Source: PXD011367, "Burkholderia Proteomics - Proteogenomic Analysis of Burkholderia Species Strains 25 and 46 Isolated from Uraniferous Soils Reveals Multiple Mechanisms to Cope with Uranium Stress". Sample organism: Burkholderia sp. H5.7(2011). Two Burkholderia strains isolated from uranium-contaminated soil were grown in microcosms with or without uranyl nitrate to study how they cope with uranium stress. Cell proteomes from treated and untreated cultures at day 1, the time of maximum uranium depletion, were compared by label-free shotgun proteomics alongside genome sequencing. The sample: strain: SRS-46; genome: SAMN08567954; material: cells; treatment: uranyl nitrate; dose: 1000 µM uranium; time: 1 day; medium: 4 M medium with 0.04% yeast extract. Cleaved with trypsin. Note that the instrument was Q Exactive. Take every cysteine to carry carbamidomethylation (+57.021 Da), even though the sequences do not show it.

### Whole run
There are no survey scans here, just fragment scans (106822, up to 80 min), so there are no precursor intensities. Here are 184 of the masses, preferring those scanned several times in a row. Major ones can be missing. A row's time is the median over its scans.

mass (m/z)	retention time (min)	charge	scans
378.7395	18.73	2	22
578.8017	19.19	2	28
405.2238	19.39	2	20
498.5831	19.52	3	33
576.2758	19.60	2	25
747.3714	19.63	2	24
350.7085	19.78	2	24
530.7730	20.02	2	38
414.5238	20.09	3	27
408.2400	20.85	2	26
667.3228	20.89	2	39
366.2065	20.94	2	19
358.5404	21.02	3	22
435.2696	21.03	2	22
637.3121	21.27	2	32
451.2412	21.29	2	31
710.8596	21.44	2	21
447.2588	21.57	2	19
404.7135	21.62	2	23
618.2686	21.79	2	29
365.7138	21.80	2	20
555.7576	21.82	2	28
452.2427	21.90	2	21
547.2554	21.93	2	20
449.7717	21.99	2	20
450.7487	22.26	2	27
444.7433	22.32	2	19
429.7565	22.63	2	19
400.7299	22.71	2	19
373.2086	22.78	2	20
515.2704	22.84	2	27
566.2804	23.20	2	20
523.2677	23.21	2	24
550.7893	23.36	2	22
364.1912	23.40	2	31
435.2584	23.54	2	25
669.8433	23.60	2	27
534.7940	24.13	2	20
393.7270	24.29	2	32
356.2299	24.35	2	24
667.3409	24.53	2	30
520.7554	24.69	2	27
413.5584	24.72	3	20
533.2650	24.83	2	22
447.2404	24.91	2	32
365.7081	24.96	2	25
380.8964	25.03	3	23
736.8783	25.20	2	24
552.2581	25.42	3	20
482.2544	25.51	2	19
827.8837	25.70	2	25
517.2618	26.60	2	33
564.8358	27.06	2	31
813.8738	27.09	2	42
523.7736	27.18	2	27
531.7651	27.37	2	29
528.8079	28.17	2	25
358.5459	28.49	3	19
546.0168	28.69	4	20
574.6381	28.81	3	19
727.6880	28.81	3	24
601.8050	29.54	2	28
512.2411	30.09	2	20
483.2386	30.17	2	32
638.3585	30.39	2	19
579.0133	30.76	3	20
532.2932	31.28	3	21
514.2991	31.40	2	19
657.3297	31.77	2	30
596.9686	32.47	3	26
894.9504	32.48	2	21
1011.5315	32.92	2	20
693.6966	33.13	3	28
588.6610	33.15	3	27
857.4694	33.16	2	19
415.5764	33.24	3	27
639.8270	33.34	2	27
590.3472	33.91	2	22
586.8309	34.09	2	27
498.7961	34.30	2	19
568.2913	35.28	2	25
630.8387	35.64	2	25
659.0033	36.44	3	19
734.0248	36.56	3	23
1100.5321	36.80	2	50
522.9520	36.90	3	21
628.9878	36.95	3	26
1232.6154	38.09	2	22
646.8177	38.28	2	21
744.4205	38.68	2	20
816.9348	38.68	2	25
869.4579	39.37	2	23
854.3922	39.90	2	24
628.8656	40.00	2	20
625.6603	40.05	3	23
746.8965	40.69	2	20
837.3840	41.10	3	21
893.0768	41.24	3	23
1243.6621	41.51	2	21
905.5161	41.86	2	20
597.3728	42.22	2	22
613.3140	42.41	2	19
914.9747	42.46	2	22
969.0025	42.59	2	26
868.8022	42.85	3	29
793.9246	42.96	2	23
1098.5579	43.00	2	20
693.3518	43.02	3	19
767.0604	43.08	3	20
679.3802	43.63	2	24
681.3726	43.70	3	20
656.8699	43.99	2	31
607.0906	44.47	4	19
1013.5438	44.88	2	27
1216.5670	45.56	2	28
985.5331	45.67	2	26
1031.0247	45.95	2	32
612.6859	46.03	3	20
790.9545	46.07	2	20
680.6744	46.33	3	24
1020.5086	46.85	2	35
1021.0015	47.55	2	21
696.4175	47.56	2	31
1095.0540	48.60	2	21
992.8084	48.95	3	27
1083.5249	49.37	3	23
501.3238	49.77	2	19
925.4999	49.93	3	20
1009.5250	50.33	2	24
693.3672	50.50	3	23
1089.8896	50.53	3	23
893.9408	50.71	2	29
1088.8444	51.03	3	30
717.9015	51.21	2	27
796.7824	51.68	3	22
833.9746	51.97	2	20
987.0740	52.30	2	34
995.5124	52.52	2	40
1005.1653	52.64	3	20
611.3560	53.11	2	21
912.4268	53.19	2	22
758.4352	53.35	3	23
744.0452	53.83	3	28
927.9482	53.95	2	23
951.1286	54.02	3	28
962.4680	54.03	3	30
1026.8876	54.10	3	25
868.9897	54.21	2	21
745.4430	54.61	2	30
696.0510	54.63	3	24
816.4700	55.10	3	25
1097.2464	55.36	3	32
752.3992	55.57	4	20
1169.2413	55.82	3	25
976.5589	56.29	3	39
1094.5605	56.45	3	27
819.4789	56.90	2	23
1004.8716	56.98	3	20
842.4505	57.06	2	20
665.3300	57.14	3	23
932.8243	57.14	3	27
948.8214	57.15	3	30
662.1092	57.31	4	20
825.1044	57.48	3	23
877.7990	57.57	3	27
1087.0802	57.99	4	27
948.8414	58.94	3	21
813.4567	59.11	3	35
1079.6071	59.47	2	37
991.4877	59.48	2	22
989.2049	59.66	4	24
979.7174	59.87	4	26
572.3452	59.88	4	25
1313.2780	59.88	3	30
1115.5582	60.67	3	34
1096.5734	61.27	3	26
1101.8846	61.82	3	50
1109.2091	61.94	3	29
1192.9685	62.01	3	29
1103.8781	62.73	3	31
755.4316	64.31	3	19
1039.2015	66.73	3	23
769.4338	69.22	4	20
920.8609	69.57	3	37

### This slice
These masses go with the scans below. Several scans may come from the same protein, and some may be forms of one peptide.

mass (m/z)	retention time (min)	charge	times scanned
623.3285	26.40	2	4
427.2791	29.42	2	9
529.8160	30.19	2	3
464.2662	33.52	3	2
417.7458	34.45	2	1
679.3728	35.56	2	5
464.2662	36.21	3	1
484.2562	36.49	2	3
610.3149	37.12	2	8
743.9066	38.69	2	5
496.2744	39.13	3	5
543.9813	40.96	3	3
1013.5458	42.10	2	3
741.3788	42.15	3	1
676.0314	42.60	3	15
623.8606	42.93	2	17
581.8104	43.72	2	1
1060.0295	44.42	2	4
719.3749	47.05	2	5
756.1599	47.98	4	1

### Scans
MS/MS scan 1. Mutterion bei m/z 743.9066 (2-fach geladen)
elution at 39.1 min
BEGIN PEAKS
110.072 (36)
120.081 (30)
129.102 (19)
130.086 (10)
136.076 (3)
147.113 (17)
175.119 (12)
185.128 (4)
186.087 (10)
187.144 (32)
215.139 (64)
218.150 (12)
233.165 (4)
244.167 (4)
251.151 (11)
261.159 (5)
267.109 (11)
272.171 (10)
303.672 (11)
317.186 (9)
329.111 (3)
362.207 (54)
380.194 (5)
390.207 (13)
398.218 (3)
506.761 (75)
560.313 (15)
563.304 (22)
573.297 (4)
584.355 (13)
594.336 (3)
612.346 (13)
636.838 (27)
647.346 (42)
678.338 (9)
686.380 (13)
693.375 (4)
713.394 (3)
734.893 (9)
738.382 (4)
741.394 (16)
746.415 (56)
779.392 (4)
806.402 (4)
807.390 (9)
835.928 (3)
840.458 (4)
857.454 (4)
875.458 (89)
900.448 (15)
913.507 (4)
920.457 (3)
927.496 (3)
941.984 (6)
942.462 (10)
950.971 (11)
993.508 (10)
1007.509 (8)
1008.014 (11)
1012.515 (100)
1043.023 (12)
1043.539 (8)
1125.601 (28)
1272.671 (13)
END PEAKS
Annotation: 1012.515 (y10); 875.458 (y9); 506.761 (y10^2+); 215.139 (b2); 746.415 (y8); 362.207 (b3); 647.346 (y7); 110.072 (imm H); 187.144 (a2); 120.081 (imm F); 1125.601 (y11); 636.838 (y12^2+); 563.304 (y11^2+); 741.394 (b6); 560.313 (y6); 584.355 (a5); 1272.671 (y12); 390.207 (y4); 612.346 (b5); 175.119 (y1); 267.109 (HE internal); 251.151 (LH internal); 734.893 (precursor-18^2+); 380.194 (LHE internal); 261.159 (LF internal); 233.165 (LF-28 internal); 840.458 (b7); 857.454 (y9-18); 693.375 (y13^2+); 713.394 (a6); 927.496 (b8); 594.336 (b5-18); 398.218 (FLH internal)
Top candidate: TLFLHEVSGIGASR (secure)

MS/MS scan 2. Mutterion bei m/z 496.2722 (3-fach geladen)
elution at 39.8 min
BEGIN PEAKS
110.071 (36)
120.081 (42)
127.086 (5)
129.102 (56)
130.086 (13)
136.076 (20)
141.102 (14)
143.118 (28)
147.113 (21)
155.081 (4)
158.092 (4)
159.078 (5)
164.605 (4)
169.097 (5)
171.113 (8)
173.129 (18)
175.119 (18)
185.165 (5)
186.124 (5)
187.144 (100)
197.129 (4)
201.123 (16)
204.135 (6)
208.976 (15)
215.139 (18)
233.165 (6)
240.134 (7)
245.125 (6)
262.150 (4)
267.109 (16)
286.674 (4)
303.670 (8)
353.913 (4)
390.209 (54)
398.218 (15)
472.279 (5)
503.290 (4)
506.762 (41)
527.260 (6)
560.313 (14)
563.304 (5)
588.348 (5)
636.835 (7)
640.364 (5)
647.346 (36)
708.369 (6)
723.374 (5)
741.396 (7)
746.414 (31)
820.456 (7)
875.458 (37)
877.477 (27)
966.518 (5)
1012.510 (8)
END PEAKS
Same neutral mass as scan 1, in a different charge state. Recurring here: that scan's y6, y7, y8, y9, y10, y10^2+, y11^2+ and y12^2+.
Annotation: 187.144 (a2); 390.209 (y4); 120.081 (imm F); 506.762 (y10^2+); 875.458 (y9); 110.071 (imm H); 647.346 (y7); 746.414 (y8); 143.118 (GI-28 internal); 175.119 (y1); 215.139 (b2); 267.109 (HE internal); 398.218 (FLH internal); 560.313 (y6); 171.113 (GI internal); 1012.510 (y10); 636.835 (y12^2+); 741.396 (b6); 527.260 (FLHE internal); 245.125 (y2-17); 723.374 (b6-18); 563.304 (y11^2+); 159.078 (AS internal); 503.290 (y5); 197.129 (b2-18); 262.150 (y2); 158.092 (y1-17)
Top candidate: TLFLHEVSGIGASR (secure)

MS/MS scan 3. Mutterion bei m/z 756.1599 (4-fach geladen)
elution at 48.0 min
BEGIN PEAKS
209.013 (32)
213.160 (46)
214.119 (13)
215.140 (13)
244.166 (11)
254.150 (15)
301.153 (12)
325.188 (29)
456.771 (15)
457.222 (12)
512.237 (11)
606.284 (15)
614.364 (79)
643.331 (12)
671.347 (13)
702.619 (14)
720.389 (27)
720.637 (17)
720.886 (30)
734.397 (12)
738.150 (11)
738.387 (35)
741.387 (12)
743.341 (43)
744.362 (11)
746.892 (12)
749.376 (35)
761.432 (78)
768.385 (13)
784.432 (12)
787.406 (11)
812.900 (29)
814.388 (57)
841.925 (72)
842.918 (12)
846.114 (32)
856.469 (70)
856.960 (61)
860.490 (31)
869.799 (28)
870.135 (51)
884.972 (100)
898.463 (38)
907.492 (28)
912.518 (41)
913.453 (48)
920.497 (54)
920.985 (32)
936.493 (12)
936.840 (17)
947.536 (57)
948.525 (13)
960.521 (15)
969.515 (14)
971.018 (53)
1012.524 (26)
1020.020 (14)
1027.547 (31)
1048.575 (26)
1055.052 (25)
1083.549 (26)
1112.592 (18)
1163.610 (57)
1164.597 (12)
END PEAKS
Annotation: 841.925 (y16^2+); 814.388 (y7); 920.497 (b28^3+); 870.135 (y25^3+ iso1); 913.453 (y8); 743.341 (y6); 912.518 (b10); 898.463 (y17^2+); 749.376 (y14^2+); 846.114 (y24^3+); 720.886 (y28^4+ iso2); 869.799 (y25^3+); 907.492 (y26^3+); 720.389 (y28^4+); 1012.524 (y9); 1083.549 (y10); 1055.052 (y20^2+); 1112.592 (b12); 720.637 (y28^4+ iso1); 960.521 (b20-18^2+); 606.284 (y5); 969.515 (b20^2+); 214.119 (b3); 671.347 (b8); 301.153 (b4); 936.493 (y27^3+); 457.222 (y8^2+); 1164.597 (y11-18); 741.387 (y21^3+); 738.150 (y29^4+)
Top candidate: AAASLAADKLAELIGKEGEVAVVAHDQTSR as its M+1 isotope (secure)

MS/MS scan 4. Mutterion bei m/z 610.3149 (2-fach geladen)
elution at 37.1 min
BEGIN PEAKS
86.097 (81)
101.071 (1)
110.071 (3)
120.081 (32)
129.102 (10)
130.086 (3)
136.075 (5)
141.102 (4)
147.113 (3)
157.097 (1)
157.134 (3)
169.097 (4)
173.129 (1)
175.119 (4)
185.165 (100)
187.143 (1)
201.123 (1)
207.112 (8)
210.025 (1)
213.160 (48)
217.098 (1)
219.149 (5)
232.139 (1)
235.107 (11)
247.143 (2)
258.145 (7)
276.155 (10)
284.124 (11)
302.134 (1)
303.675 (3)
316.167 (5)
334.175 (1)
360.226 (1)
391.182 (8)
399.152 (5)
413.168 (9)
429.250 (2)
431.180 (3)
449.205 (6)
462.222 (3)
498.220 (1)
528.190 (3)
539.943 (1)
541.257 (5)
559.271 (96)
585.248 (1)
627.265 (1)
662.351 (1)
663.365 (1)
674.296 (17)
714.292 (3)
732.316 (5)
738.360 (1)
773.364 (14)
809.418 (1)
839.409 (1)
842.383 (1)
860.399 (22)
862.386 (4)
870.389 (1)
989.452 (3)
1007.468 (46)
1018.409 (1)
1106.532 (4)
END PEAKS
Annotation: 185.165 (a2); 559.271 (y5); 86.097 (imm L/I); 213.160 (b2); 1007.468 (y9); 120.081 (imm F); 860.399 (y8); 674.296 (y6); 773.364 (y7); 235.107 (FS internal); 284.124 (DPA internal); 129.102 (y1-18); 276.155 (y2); 413.168 (PADE internal); 391.182 (y3); 207.112 (FS-28 internal); 258.145 (y2-18); 449.205 (FSVD internal); 219.149 (VF-28 internal); 541.257 (y5-18); 316.167 (VFS-18 internal); 399.152 (DPAD internal); 169.097 (PA internal); 1106.532 (y10); 141.102 (PA-28 internal); 147.113 (y1); 130.086 (y1-17); 989.452 (y9-18); 462.222 (y4); 429.250 (b4-18); 247.143 (VF internal); 360.226 (b3); 842.383 (y8-18); 302.134 (SVD internal); 334.175 (VFS internal); 217.098 (FS-18 internal)
Top candidate: IVFSVDPADEK (secure)

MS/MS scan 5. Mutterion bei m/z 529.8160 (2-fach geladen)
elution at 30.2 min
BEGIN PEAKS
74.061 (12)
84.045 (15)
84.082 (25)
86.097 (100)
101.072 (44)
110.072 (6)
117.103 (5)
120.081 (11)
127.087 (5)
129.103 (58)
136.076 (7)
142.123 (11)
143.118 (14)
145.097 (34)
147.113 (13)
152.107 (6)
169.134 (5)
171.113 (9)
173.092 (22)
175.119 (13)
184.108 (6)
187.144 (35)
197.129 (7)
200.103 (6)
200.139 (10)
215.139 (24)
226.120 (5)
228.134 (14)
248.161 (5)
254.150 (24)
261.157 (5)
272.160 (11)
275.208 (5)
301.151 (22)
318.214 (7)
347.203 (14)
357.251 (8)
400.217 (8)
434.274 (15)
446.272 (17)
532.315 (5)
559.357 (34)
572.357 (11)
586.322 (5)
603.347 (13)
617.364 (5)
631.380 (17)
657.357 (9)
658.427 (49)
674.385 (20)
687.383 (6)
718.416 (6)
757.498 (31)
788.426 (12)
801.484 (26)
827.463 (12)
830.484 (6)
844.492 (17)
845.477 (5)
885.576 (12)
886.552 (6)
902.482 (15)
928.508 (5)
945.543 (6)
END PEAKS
Annotation: none made
Top candidate: unidentified

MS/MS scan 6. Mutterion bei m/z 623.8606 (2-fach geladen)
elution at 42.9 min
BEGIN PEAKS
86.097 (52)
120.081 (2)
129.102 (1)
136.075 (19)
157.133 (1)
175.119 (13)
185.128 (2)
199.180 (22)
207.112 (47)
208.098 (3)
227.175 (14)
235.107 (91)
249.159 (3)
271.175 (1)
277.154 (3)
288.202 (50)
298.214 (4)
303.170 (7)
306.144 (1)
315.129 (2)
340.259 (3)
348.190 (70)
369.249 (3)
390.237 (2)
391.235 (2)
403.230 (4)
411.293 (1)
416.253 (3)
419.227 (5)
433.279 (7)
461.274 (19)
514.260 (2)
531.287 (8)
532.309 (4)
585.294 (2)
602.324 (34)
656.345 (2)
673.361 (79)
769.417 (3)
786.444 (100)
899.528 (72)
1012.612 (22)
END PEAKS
Annotation: none made
Top candidate: no peptide assigned

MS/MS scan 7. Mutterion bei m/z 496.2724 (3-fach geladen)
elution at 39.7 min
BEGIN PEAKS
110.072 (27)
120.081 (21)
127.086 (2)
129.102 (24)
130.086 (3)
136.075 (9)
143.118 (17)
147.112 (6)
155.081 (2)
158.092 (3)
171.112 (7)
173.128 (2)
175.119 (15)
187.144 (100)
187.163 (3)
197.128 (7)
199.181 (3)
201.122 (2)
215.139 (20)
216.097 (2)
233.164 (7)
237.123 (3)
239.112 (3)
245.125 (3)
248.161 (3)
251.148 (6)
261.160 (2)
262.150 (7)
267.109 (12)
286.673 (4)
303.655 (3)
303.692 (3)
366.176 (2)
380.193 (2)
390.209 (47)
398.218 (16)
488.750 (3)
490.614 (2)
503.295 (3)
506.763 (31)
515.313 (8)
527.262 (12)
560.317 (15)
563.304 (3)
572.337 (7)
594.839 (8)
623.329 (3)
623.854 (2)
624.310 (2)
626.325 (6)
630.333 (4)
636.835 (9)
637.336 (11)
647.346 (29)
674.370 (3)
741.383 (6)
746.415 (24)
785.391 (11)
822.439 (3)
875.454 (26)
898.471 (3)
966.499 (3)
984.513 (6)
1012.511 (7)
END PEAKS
Same precursor as scan 2 and at about the same time. The peaks in common include scan 2's y6, y7, y8, y9, y10, y10^2+, y11^2+ and y12^2+.
Annotation: 187.144 (a2); 390.209 (y4); 506.763 (y10^2+); 647.346 (y7); 110.072 (imm H); 875.454 (y9); 746.415 (y8); 120.081 (imm F); 215.139 (b2); 143.118 (GI-28 internal); 398.218 (FLH internal); 560.317 (y6); 175.119 (y1); 267.109 (HE internal); 527.262 (FLHE internal); 637.336 (y12^2+ iso1); 636.835 (y12^2+); 1012.511 (y10); 233.164 (LF-28 internal); 197.128 (b2-18); 262.150 (y2); 171.112 (GI internal); 741.383 (b6); 251.148 (LH internal); 984.513 (b9); 966.499 (b9-18); 822.439 (b7-18); 503.295 (y5); 158.092 (y1-17); 245.125 (y2-17); 563.304 (y11^2+); 239.112 (HE-28 internal); 380.193 (LHE internal); 366.176 (HEV internal); 261.160 (LF internal); 216.097 (GAS internal)
Top candidate: TLFLHEVSGIGASR (secure)

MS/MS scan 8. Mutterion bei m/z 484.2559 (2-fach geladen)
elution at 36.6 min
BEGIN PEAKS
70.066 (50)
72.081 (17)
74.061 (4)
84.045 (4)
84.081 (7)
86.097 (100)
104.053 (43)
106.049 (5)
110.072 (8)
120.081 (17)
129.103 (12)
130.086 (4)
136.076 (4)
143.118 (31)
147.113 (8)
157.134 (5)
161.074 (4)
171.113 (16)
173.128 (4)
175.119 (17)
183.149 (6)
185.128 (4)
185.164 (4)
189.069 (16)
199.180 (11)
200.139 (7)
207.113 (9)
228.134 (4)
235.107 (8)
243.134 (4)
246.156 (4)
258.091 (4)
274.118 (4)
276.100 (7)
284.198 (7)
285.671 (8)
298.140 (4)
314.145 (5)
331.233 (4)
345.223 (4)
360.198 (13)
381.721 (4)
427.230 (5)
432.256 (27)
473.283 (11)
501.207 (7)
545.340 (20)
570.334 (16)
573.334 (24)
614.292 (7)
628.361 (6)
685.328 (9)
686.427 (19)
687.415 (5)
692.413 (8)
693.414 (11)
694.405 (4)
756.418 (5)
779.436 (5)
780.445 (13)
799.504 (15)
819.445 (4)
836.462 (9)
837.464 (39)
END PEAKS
Annotation: 86.097 (imm L/I); 104.053 (imm M); 432.256 (y4); 545.340 (y5); 175.119 (y1); 72.081 (imm V); 120.081 (imm F); 189.069 (b2); 836.462 (y8); 692.413 (y6); 276.100 (b3); 779.436 (y7); 161.074 (a2); 246.156 (y2); 258.091 (b3-18); 345.223 (y3)
Top candidate: MGSFLSVAR (secure)

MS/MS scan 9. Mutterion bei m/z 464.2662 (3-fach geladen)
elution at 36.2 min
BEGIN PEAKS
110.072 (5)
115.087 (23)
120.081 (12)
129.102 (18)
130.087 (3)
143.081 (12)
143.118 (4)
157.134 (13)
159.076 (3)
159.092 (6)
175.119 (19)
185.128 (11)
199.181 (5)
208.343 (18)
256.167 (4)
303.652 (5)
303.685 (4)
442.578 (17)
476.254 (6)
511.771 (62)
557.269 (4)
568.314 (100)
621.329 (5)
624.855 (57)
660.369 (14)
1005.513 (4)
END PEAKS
Annotation: 568.314 (y9^2+); 511.771 (y8^2+); 624.855 (y10^2+); 115.087 (a2); 175.119 (y1); 660.369 (y11^2+); 157.134 (AI-28 internal); 143.081 (b2); 185.128 (AI internal); 476.254 (y7^2+); 256.167 (b3); 1005.513 (y8-17)
Top candidate: AAILALRNETYR (secure)

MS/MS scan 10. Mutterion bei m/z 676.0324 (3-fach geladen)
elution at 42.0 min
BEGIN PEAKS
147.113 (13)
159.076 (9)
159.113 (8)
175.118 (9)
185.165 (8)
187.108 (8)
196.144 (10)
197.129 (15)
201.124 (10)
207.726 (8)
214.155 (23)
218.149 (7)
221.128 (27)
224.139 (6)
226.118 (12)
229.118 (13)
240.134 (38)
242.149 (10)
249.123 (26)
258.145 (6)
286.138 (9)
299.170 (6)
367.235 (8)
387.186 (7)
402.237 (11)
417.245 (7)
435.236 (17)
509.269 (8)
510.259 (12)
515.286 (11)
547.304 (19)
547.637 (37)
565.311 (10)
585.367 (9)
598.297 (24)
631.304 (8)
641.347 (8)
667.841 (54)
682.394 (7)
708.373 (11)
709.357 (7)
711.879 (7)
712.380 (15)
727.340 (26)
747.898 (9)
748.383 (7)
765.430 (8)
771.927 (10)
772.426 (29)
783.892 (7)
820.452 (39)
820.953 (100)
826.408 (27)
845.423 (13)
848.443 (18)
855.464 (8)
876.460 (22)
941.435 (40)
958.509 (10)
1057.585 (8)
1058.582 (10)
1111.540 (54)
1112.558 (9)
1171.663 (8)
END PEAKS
Annotation: 820.452 (y15^2+); 240.134 (b3-18); 876.460 (y16-17^2+); 147.113 (y1); 845.423 (y8); 708.373 (y7); 771.927 (y14^2+); 958.509 (y9); 201.124 (y2-17); 1058.582 (y10 iso1); 159.076 (b2); 1057.585 (y10); 682.394 (PPQFIV internal); 417.245 (y5); 387.186 (b4); 218.149 (y2); 709.357 (b7); 258.145 (b3)
Top candidate: ASVEPPQFIVLHYQGAAAK (secure)

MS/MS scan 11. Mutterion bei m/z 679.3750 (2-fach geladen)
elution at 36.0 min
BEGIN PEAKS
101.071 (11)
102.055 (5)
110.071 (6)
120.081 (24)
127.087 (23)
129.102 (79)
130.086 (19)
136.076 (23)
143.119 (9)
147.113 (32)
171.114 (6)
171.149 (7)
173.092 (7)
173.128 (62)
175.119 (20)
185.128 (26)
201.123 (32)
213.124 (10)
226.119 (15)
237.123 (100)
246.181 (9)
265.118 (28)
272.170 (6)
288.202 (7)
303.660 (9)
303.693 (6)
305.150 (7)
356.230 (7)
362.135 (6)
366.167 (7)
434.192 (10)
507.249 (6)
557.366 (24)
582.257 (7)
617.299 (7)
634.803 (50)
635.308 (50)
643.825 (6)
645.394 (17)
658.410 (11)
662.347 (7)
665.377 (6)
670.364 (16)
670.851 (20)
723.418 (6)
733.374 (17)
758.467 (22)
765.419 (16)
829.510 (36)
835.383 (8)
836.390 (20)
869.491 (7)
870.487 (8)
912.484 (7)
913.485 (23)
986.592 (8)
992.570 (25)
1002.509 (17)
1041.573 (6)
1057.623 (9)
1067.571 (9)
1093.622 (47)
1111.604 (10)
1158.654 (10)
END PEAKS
Annotation: 237.123 (a2); 129.102 (y1-18); 1093.622 (y10); 829.510 (y8); 147.113 (y1); 265.118 (b2); 992.570 (y9); 136.076 (imm Y); 758.467 (y7); 670.851 (precursor-17^2+); 130.086 (y1-17); 645.394 (y6); 670.364 (precursor-18^2+); 582.257 (b5-18); 366.167 (b3)
Top candidate: TYTYALADALKK (secure)

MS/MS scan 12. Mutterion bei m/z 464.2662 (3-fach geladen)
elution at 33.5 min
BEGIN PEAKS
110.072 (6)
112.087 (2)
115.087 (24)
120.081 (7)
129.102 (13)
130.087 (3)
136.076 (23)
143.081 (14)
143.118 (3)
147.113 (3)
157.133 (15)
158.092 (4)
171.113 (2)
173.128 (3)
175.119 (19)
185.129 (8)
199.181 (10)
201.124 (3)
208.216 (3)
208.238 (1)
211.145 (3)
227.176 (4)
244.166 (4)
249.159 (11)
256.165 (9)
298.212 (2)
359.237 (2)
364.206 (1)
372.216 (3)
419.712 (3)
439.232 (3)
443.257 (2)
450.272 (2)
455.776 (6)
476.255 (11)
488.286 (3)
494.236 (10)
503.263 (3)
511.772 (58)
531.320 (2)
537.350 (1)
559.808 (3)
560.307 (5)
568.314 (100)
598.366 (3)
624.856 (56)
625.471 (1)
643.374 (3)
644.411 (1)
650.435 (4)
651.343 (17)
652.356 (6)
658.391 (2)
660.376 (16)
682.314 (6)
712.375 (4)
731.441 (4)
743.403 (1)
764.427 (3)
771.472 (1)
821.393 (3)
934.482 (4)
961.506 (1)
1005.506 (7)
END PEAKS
Same precursor as scan 9, but 3 min earlier. The peaks in common include scan 9's b2, b3, y1, y7^2+, y8^2+, y9^2+, y10^2+ and y11^2+.
Annotation: 568.314 (y9^2+); 511.772 (y8^2+); 624.856 (y10^2+); 115.087 (a2); 136.076 (imm Y); 175.119 (y1); 660.376 (y11^2+); 157.133 (AI-28 internal); 143.081 (b2); 476.255 (y7^2+); 199.181 (IL-28 internal); 256.165 (b3); 185.129 (AI internal); 1005.506 (y8-17); 682.314 (y5); 227.176 (IL internal); 158.092 (y1-17); 934.482 (y7-17); 821.393 (y6-17); 503.263 (y8-17^2+); 439.232 (y3); 419.712 (y6^2+); 112.087 (imm R-17); 298.212 (AIL internal)
Top candidate: AAILALRNETYR (secure)

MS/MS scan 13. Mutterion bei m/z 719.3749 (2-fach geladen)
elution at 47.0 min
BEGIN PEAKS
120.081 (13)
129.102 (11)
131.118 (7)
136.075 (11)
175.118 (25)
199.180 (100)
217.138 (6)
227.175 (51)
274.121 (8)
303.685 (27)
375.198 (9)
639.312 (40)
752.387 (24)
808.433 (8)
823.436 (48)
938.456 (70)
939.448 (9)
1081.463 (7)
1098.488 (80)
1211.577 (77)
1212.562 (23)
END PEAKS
Annotation: 199.180 (a2); 1098.488 (y9); 1211.577 (y10); 938.456 (y8); 227.175 (b2); 823.436 (y7); 639.312 (y5); 175.118 (y1); 752.387 (y6); 136.075 (imm Y); 375.198 (y3); 274.121 (LC internal); 1081.463 (y9-17)
Top candidate: LILCDALTYAER (secure)

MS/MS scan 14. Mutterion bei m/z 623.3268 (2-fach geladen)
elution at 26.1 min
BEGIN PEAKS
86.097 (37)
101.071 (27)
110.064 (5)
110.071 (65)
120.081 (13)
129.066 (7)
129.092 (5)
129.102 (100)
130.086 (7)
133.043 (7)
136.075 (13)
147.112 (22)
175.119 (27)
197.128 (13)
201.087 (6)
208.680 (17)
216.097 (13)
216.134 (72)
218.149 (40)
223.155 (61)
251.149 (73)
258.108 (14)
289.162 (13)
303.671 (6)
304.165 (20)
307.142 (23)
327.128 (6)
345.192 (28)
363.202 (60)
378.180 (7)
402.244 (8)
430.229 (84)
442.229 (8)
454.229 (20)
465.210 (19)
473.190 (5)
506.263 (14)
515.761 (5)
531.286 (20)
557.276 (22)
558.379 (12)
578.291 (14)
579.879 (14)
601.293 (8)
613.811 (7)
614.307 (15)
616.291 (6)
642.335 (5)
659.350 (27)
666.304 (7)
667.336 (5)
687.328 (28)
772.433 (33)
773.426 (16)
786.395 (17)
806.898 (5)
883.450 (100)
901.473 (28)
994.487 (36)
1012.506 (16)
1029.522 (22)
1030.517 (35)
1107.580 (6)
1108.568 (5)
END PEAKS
Annotation: 883.450 (y9); 129.102 (y1-18); 430.229 (y4); 216.134 (b2); 363.202 (b3); 218.149 (y2); 1030.517 (y10); 687.328 (y7); 345.192 (b3-18); 147.112 (y1); 454.229 (PVAAD internal); 786.395 (y8); 1012.506 (y10-18); 258.108 (AAD internal); 120.081 (imm F); 442.229 (y9^2+); 130.086 (y1-17); 616.291 (y6); 515.761 (y10^2+)
Top candidate: SKFPVAADPDAK (secure)

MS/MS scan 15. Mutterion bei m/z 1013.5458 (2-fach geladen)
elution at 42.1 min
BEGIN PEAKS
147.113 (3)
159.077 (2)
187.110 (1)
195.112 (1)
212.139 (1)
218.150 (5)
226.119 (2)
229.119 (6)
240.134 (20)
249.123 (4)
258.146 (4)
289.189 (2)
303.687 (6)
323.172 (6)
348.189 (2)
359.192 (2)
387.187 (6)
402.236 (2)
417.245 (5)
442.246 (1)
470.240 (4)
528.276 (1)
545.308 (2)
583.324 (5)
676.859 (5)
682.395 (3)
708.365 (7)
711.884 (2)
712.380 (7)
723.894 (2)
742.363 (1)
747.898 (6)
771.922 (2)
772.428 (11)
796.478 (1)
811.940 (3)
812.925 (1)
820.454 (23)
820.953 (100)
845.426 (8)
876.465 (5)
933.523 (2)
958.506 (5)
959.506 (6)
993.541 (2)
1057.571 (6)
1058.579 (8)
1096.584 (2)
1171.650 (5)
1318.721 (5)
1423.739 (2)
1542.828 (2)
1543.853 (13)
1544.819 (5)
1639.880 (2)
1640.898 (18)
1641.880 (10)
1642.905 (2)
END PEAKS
Same neutral mass as scan 10, in a different charge state and at about the same time. Shared peaks include that scan's y2, y5, y7, y8, y9, y10, y14^2+ and y15^2+.
Annotation: 820.454 (y15^2+); 240.134 (b3-18); 845.426 (y8); 708.365 (y7); 959.506 (y9 iso1); 1057.571 (y10); 387.187 (b4); 323.172 (PPQ internal); 218.150 (y2); 958.506 (y9); 876.465 (y16-17^2+); 583.324 (PPQFI internal); 1318.721 (b12); 417.245 (y5); 470.240 (PPQF internal); 258.146 (b3); 147.113 (y1); 682.395 (PPQFIV internal); 811.940 (y15-17^2+); 1542.828 (y14); 1639.880 (y15); 771.922 (y14^2+); 359.192 (a4); 545.308 (y6); 159.077 (b2); 289.189 (y3); 528.276 (y6-17)
Top candidate: ASVEPPQFIVLHYQGAAAK (secure)

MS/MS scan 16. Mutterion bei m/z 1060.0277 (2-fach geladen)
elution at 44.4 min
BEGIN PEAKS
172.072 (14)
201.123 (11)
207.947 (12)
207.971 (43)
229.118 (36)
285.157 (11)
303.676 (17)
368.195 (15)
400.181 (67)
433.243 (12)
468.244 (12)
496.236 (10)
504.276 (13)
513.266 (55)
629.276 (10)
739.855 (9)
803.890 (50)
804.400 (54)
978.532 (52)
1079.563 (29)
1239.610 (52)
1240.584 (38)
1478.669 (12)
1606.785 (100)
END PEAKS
Annotation: 1606.785 (y15); 400.181 (b4); 513.266 (b5); 1239.610 (y11); 978.532 (y9); 803.890 (y15^2+); 229.118 (b2); 1079.563 (y10); 368.195 (PGNV internal); 172.072 (GN internal); 504.276 (y5); 433.243 (y4); 201.123 (a2); 285.157 (LGN internal); 496.236 (b5-17)
Top candidate: DLGNLPGNVCTPTYLANTAK (probable)

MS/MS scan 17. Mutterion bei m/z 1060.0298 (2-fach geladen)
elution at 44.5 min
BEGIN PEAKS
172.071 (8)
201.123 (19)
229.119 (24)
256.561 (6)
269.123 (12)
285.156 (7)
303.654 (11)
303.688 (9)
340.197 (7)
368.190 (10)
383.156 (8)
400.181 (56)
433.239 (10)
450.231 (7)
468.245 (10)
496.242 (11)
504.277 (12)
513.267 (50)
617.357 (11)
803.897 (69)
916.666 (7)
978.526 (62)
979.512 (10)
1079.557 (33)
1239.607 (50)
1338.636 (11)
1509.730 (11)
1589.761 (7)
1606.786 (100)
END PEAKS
Same precursor as scan 16 and at about the same time. Recurring here: that scan's b5, y4, y5, y9, y10, y11, y15 and y15^2+.
Annotation: 1606.786 (y15); 803.897 (y15^2+); 978.526 (y9); 400.181 (b4); 1239.607 (y11); 513.267 (b5); 1079.557 (y10); 229.119 (b2); 201.123 (a2); 269.123 (PGN internal); 504.277 (y5); 496.242 (b5-17); 617.357 (y6); 1509.730 (y14); 433.239 (y4); 368.190 (PGNV internal); 383.156 (b4-17); 172.071 (GN internal); 1589.761 (y15-17); 285.156 (LGN internal)
Top candidate: DLGNLPGNVCTPTYLANTAK (secure)

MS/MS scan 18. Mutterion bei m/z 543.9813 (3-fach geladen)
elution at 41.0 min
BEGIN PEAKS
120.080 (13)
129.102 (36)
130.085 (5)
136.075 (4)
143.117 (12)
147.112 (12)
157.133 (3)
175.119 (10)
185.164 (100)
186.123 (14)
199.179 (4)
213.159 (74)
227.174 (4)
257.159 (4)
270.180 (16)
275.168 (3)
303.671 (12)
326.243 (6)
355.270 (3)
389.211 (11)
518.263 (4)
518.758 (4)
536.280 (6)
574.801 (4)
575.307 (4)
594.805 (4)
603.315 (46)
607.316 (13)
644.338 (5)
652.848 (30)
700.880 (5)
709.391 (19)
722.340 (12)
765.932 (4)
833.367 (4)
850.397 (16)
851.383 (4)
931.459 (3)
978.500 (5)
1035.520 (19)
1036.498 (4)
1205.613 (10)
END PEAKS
Annotation: 185.164 (a2); 213.159 (b2); 603.315 (y11^2+); 129.102 (y1-18); 652.848 (y12^2+); 709.391 (y13^2+); 1035.520 (y9); 850.397 (y7); 270.180 (LVG internal); 186.123 (GK internal); 120.080 (imm F); 607.316 (y5); 147.112 (y1); 722.340 (y6); 389.211 (y3); 1205.613 (y11); 536.280 (y4); 326.243 (b3); 978.500 (y8); 700.880 (y13-17^2+); 644.338 (y12-17^2+); 130.085 (y1-17); 227.174 (LL internal); 594.805 (y11-17^2+); 518.263 (y9^2+); 765.932 (y14^2+); 257.159 (y2-18); 199.179 (LL-28 internal); 833.367 (y7-17); 574.801 (y10^2+); 575.307 (y10^2+ iso1); 275.168 (y2)
Top candidate: VLLVGLGKQDAFNQK (secure)

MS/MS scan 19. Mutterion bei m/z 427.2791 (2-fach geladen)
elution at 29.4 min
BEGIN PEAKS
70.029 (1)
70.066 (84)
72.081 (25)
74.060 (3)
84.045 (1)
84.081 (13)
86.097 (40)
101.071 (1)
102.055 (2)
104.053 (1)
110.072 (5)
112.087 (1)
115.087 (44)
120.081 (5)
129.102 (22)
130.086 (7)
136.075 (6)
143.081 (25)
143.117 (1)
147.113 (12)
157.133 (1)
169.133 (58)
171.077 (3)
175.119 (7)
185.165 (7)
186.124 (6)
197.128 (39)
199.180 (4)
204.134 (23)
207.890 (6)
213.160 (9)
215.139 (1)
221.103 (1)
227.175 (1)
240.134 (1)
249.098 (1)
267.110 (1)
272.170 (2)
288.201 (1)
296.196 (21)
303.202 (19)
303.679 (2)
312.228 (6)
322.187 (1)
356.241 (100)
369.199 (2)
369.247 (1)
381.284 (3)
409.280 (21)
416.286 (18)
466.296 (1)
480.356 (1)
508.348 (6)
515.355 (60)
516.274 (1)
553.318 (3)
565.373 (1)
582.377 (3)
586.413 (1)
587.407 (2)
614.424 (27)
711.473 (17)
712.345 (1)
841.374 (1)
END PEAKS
Annotation: 356.241 (y7^2+); 70.066 (imm P); 515.355 (y5); 169.133 (PV-28 internal); 115.087 (a2); 86.097 (imm L/I); 197.128 (PV internal); 614.424 (y6); 72.081 (imm V); 143.081 (b2); 204.134 (y2); 129.102 (y1-18); 296.196 (PVV internal); 409.280 (PVVL internal); 303.202 (y3); 416.286 (y4); 711.473 (y7); 84.081 (imm K-17); 147.113 (y1); 213.160 (VL internal); 185.165 (VL-28 internal); 130.086 (y1-17); 312.228 (VVL internal); 508.348 (PVVLV internal); 186.124 (y2-18); 565.373 (PVVLVG internal); 240.134 (b3); 369.247 (VLVG internal)
Top candidate: AAPVVLVGK (secure)

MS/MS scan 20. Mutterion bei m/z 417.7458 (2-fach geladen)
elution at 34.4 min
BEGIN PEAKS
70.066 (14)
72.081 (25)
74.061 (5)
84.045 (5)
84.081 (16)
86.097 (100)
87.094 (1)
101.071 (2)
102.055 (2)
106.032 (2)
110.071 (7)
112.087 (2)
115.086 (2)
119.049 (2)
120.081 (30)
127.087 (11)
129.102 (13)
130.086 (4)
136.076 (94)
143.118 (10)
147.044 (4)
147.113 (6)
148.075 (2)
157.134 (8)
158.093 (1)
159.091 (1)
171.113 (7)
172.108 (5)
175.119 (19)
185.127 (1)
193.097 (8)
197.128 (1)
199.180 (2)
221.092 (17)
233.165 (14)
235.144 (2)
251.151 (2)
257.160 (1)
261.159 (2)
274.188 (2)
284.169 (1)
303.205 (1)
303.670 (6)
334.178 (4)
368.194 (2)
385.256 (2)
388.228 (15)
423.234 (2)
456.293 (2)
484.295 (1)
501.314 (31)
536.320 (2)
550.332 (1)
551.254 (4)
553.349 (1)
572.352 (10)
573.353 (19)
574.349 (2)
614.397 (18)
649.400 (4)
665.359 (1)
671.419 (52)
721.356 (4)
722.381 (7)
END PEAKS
Annotation: 86.097 (imm L/I); 136.076 (imm Y); 671.419 (y6); 501.314 (y4); 72.081 (imm V); 175.119 (y1); 614.397 (y5); 221.092 (b2); 388.228 (y3); 143.118 (GL-28 internal); 193.097 (a2); 171.113 (GL internal); 334.178 (b3); 112.087 (imm R-17); 274.188 (y2); 158.093 (y1-17); 257.160 (y2-17)
Top candidate: YGLLNVR (secure)

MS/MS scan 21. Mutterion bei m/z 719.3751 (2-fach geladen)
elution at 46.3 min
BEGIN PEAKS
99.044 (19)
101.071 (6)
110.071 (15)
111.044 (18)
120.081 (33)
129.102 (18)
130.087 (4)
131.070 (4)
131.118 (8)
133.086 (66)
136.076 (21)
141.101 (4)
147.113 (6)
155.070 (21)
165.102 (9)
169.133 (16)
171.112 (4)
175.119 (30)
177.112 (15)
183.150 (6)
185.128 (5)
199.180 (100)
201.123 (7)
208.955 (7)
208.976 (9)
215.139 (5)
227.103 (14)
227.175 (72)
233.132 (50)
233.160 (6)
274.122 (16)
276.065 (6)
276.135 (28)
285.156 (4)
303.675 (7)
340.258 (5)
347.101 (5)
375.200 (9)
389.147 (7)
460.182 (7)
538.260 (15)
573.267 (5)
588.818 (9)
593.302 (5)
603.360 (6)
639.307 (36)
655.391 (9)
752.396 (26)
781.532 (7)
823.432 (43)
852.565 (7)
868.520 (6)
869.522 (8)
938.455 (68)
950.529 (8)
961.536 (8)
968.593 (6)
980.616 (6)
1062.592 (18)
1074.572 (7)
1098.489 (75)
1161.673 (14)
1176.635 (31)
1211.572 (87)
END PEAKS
The same precursor as scan 13. Recurring here: scan 13's y1, y3, y5, y6, y7, y8, y9 and y10.
Annotation: 199.180 (a2); 1211.572 (y10); 1098.489 (y9); 227.175 (b2); 938.455 (y8); 823.432 (y7); 639.307 (y5); 175.119 (y1); 752.396 (y6); 136.076 (imm Y); 274.122 (LC internal); 538.260 (y4); 375.200 (y3); 389.147 (LCD internal); 276.065 (CD internal); 340.258 (b3); 347.101 (CDA internal); 215.139 (LT internal); 185.128 (AL internal)
Top candidate: LILCDALTYAER (secure)

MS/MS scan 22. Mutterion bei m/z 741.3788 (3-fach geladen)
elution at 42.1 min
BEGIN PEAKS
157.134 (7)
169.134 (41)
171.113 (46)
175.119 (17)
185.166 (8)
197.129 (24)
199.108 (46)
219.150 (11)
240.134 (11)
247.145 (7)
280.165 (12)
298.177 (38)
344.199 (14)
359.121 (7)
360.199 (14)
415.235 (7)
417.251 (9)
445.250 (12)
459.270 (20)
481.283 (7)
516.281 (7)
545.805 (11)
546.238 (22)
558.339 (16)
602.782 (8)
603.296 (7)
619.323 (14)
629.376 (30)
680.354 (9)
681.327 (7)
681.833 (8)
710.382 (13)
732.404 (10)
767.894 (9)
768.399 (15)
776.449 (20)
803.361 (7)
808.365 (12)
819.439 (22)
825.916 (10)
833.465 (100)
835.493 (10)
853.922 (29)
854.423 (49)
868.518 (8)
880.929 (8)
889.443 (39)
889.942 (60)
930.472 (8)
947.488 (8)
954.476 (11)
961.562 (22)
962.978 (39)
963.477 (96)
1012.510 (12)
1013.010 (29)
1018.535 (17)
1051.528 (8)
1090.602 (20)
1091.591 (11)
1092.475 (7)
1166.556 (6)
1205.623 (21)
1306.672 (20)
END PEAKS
Annotation: 833.465 (y8); 889.942 (y17^2+ iso1); 854.423 (y16^2+ iso1); 171.113 (a2); 199.108 (b2); 169.134 (PV-28 internal); 889.443 (y17^2+); 962.978 (y18^2+); 298.177 (b3); 629.376 (y6); 1013.010 (y19^2+ iso1); 853.922 (y16^2+); 197.129 (PV internal); 961.562 (y9); 1205.623 (y11); 1306.672 (y12); 459.270 (y4); 776.449 (y7); 1090.602 (y10); 175.119 (y1); 558.339 (y5); 768.399 (y14^2+ iso1); 344.199 (PVF internal); 360.199 (y3); 710.382 (y13^2+); 1012.510 (y19^2+); 445.250 (b4); 280.165 (b3-18); 219.150 (VF-28 internal); 545.805 (y10^2+); 954.476 (y18-17^2+); 767.894 (y14^2+); 417.251 (a4); 880.929 (y17-17^2+); 415.235 (PVFA internal); 481.283 (y9^2+); 803.361 (b8); 516.281 (b5); 359.121 (AGDD internal); 247.145 (VF internal)
Top candidate: TPVFAGDDLTDEKGFAVVNAR (secure)

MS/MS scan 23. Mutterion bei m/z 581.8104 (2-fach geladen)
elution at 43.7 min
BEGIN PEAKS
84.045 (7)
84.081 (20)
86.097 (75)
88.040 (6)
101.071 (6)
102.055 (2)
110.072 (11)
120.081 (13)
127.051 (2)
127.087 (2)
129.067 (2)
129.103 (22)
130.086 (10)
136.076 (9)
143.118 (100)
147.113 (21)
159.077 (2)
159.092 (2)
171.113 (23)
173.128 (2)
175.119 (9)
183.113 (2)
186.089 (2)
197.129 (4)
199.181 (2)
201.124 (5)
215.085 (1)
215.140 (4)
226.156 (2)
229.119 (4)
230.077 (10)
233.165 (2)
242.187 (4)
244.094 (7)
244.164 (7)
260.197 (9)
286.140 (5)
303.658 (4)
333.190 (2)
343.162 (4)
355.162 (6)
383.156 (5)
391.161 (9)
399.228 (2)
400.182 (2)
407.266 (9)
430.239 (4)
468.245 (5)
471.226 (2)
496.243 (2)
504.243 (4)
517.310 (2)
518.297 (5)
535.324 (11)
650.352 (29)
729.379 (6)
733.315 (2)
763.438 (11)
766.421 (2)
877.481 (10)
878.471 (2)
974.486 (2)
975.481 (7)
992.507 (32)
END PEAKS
Annotation: 143.118 (a2); 86.097 (imm L/I); 992.507 (y8); 650.352 (y5); 171.113 (b2); 129.103 (y1-18); 147.113 (y1); 84.081 (imm K-17); 120.081 (imm F); 763.438 (y6); 535.324 (y4); 877.481 (y7); 230.077 (DN internal); 130.086 (y1-17); 260.197 (y2); 407.266 (y3); 391.161 (DQF internal); 244.094 (DQ internal); 975.481 (y8-17); 84.045 (imm Q-17); 101.071 (imm Q); 88.040 (imm D); 518.297 (y4-17); 383.156 (b4-17); 286.140 (b3); 201.124 (ID-28 internal); 343.162 (IDN internal); 430.239 (y7-18^2+); 229.119 (ID internal); 242.187 (y2-18); 504.243 (IDQF internal); 400.182 (b4); 517.310 (y4-18); 496.243 (b5-17)
Top candidate: GIDNIDQFLK (secure)

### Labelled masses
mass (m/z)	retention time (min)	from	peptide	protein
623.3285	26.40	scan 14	SKFPVAADPDAK	thioredoxin-dependent peroxiredoxin (A0A1B4PWC4)
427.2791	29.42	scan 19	AAPVVLVGK	a variant or close relative of pepA
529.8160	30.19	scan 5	unassigned	-
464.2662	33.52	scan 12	AAILALRNETYR	pepA
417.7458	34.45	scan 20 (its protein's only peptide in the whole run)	YGLLNVR	lipopolysaccharide heptosyltransferase II (A0AA40V049) (rests on one peptide)
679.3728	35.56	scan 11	TYTYALADALKK	a variant or close relative of thioredoxin-dependent peroxiredoxin (A0A1B4PWC4)
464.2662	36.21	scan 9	AAILALRNETYR	pepA
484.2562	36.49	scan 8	MGSFLSVAR	pepA
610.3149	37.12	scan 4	IVFSVDPADEK	pepA
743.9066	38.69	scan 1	TLFLHEVSGIGASR	a variant or close relative of pepA
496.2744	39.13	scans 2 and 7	TLFLHEVSGIGASR	a variant or close relative of pepA
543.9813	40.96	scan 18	VLLVGLGKQDAFNQK	pepA
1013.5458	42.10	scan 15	ASVEPPQFIVLHYQGAAAK	a variant or close relative of pepA
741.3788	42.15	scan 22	TPVFAGDDLTDEKGFAVVNAR	Trehalose 6-phosphate phosphatase (A0A103QX17)
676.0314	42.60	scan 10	ASVEPPQFIVLHYQGAAAK	a variant or close relative of pepA
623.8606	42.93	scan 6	unassigned	-
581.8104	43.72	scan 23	GIDNIDQFLK	Trehalose 6-phosphate phosphatase (A0A103QX17)
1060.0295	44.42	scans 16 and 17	DLGNLPGNVCTPTYLANTAK	pepA
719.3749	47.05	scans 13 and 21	LILCDALTYAER	pepA
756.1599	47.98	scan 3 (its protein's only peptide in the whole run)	AAASLAADKLAELIGKEGEVAVVAHDQTSR as its M+1 isotope	LacI family transcriptional regulator (A0AAW3NCW4) (rests on one peptide)

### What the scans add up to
- Scans 1, 2, 4, 7, 8, 9, 10, 12, 13, 15, 16, 17, 18, 19 and 21: 9 peptides of Probable cytosol aminopeptidase (pepA, A0A117WLG6, Burkholderia ubonensis) or of its close relatives.
- Scans 11 and 14: 2 peptides of thioredoxin-dependent peroxiredoxin (WT26_09270, A0A1B4PWC4, Burkholderia cepacia) or of its close relatives.
- Scans 22 and 23: 2 peptides of Trehalose 6-phosphate phosphatase (WJ33_35300, A0A103QX17, Burkholderia ubonensis). These scans cover residues 61-70 and 191-211 of its 250 residues.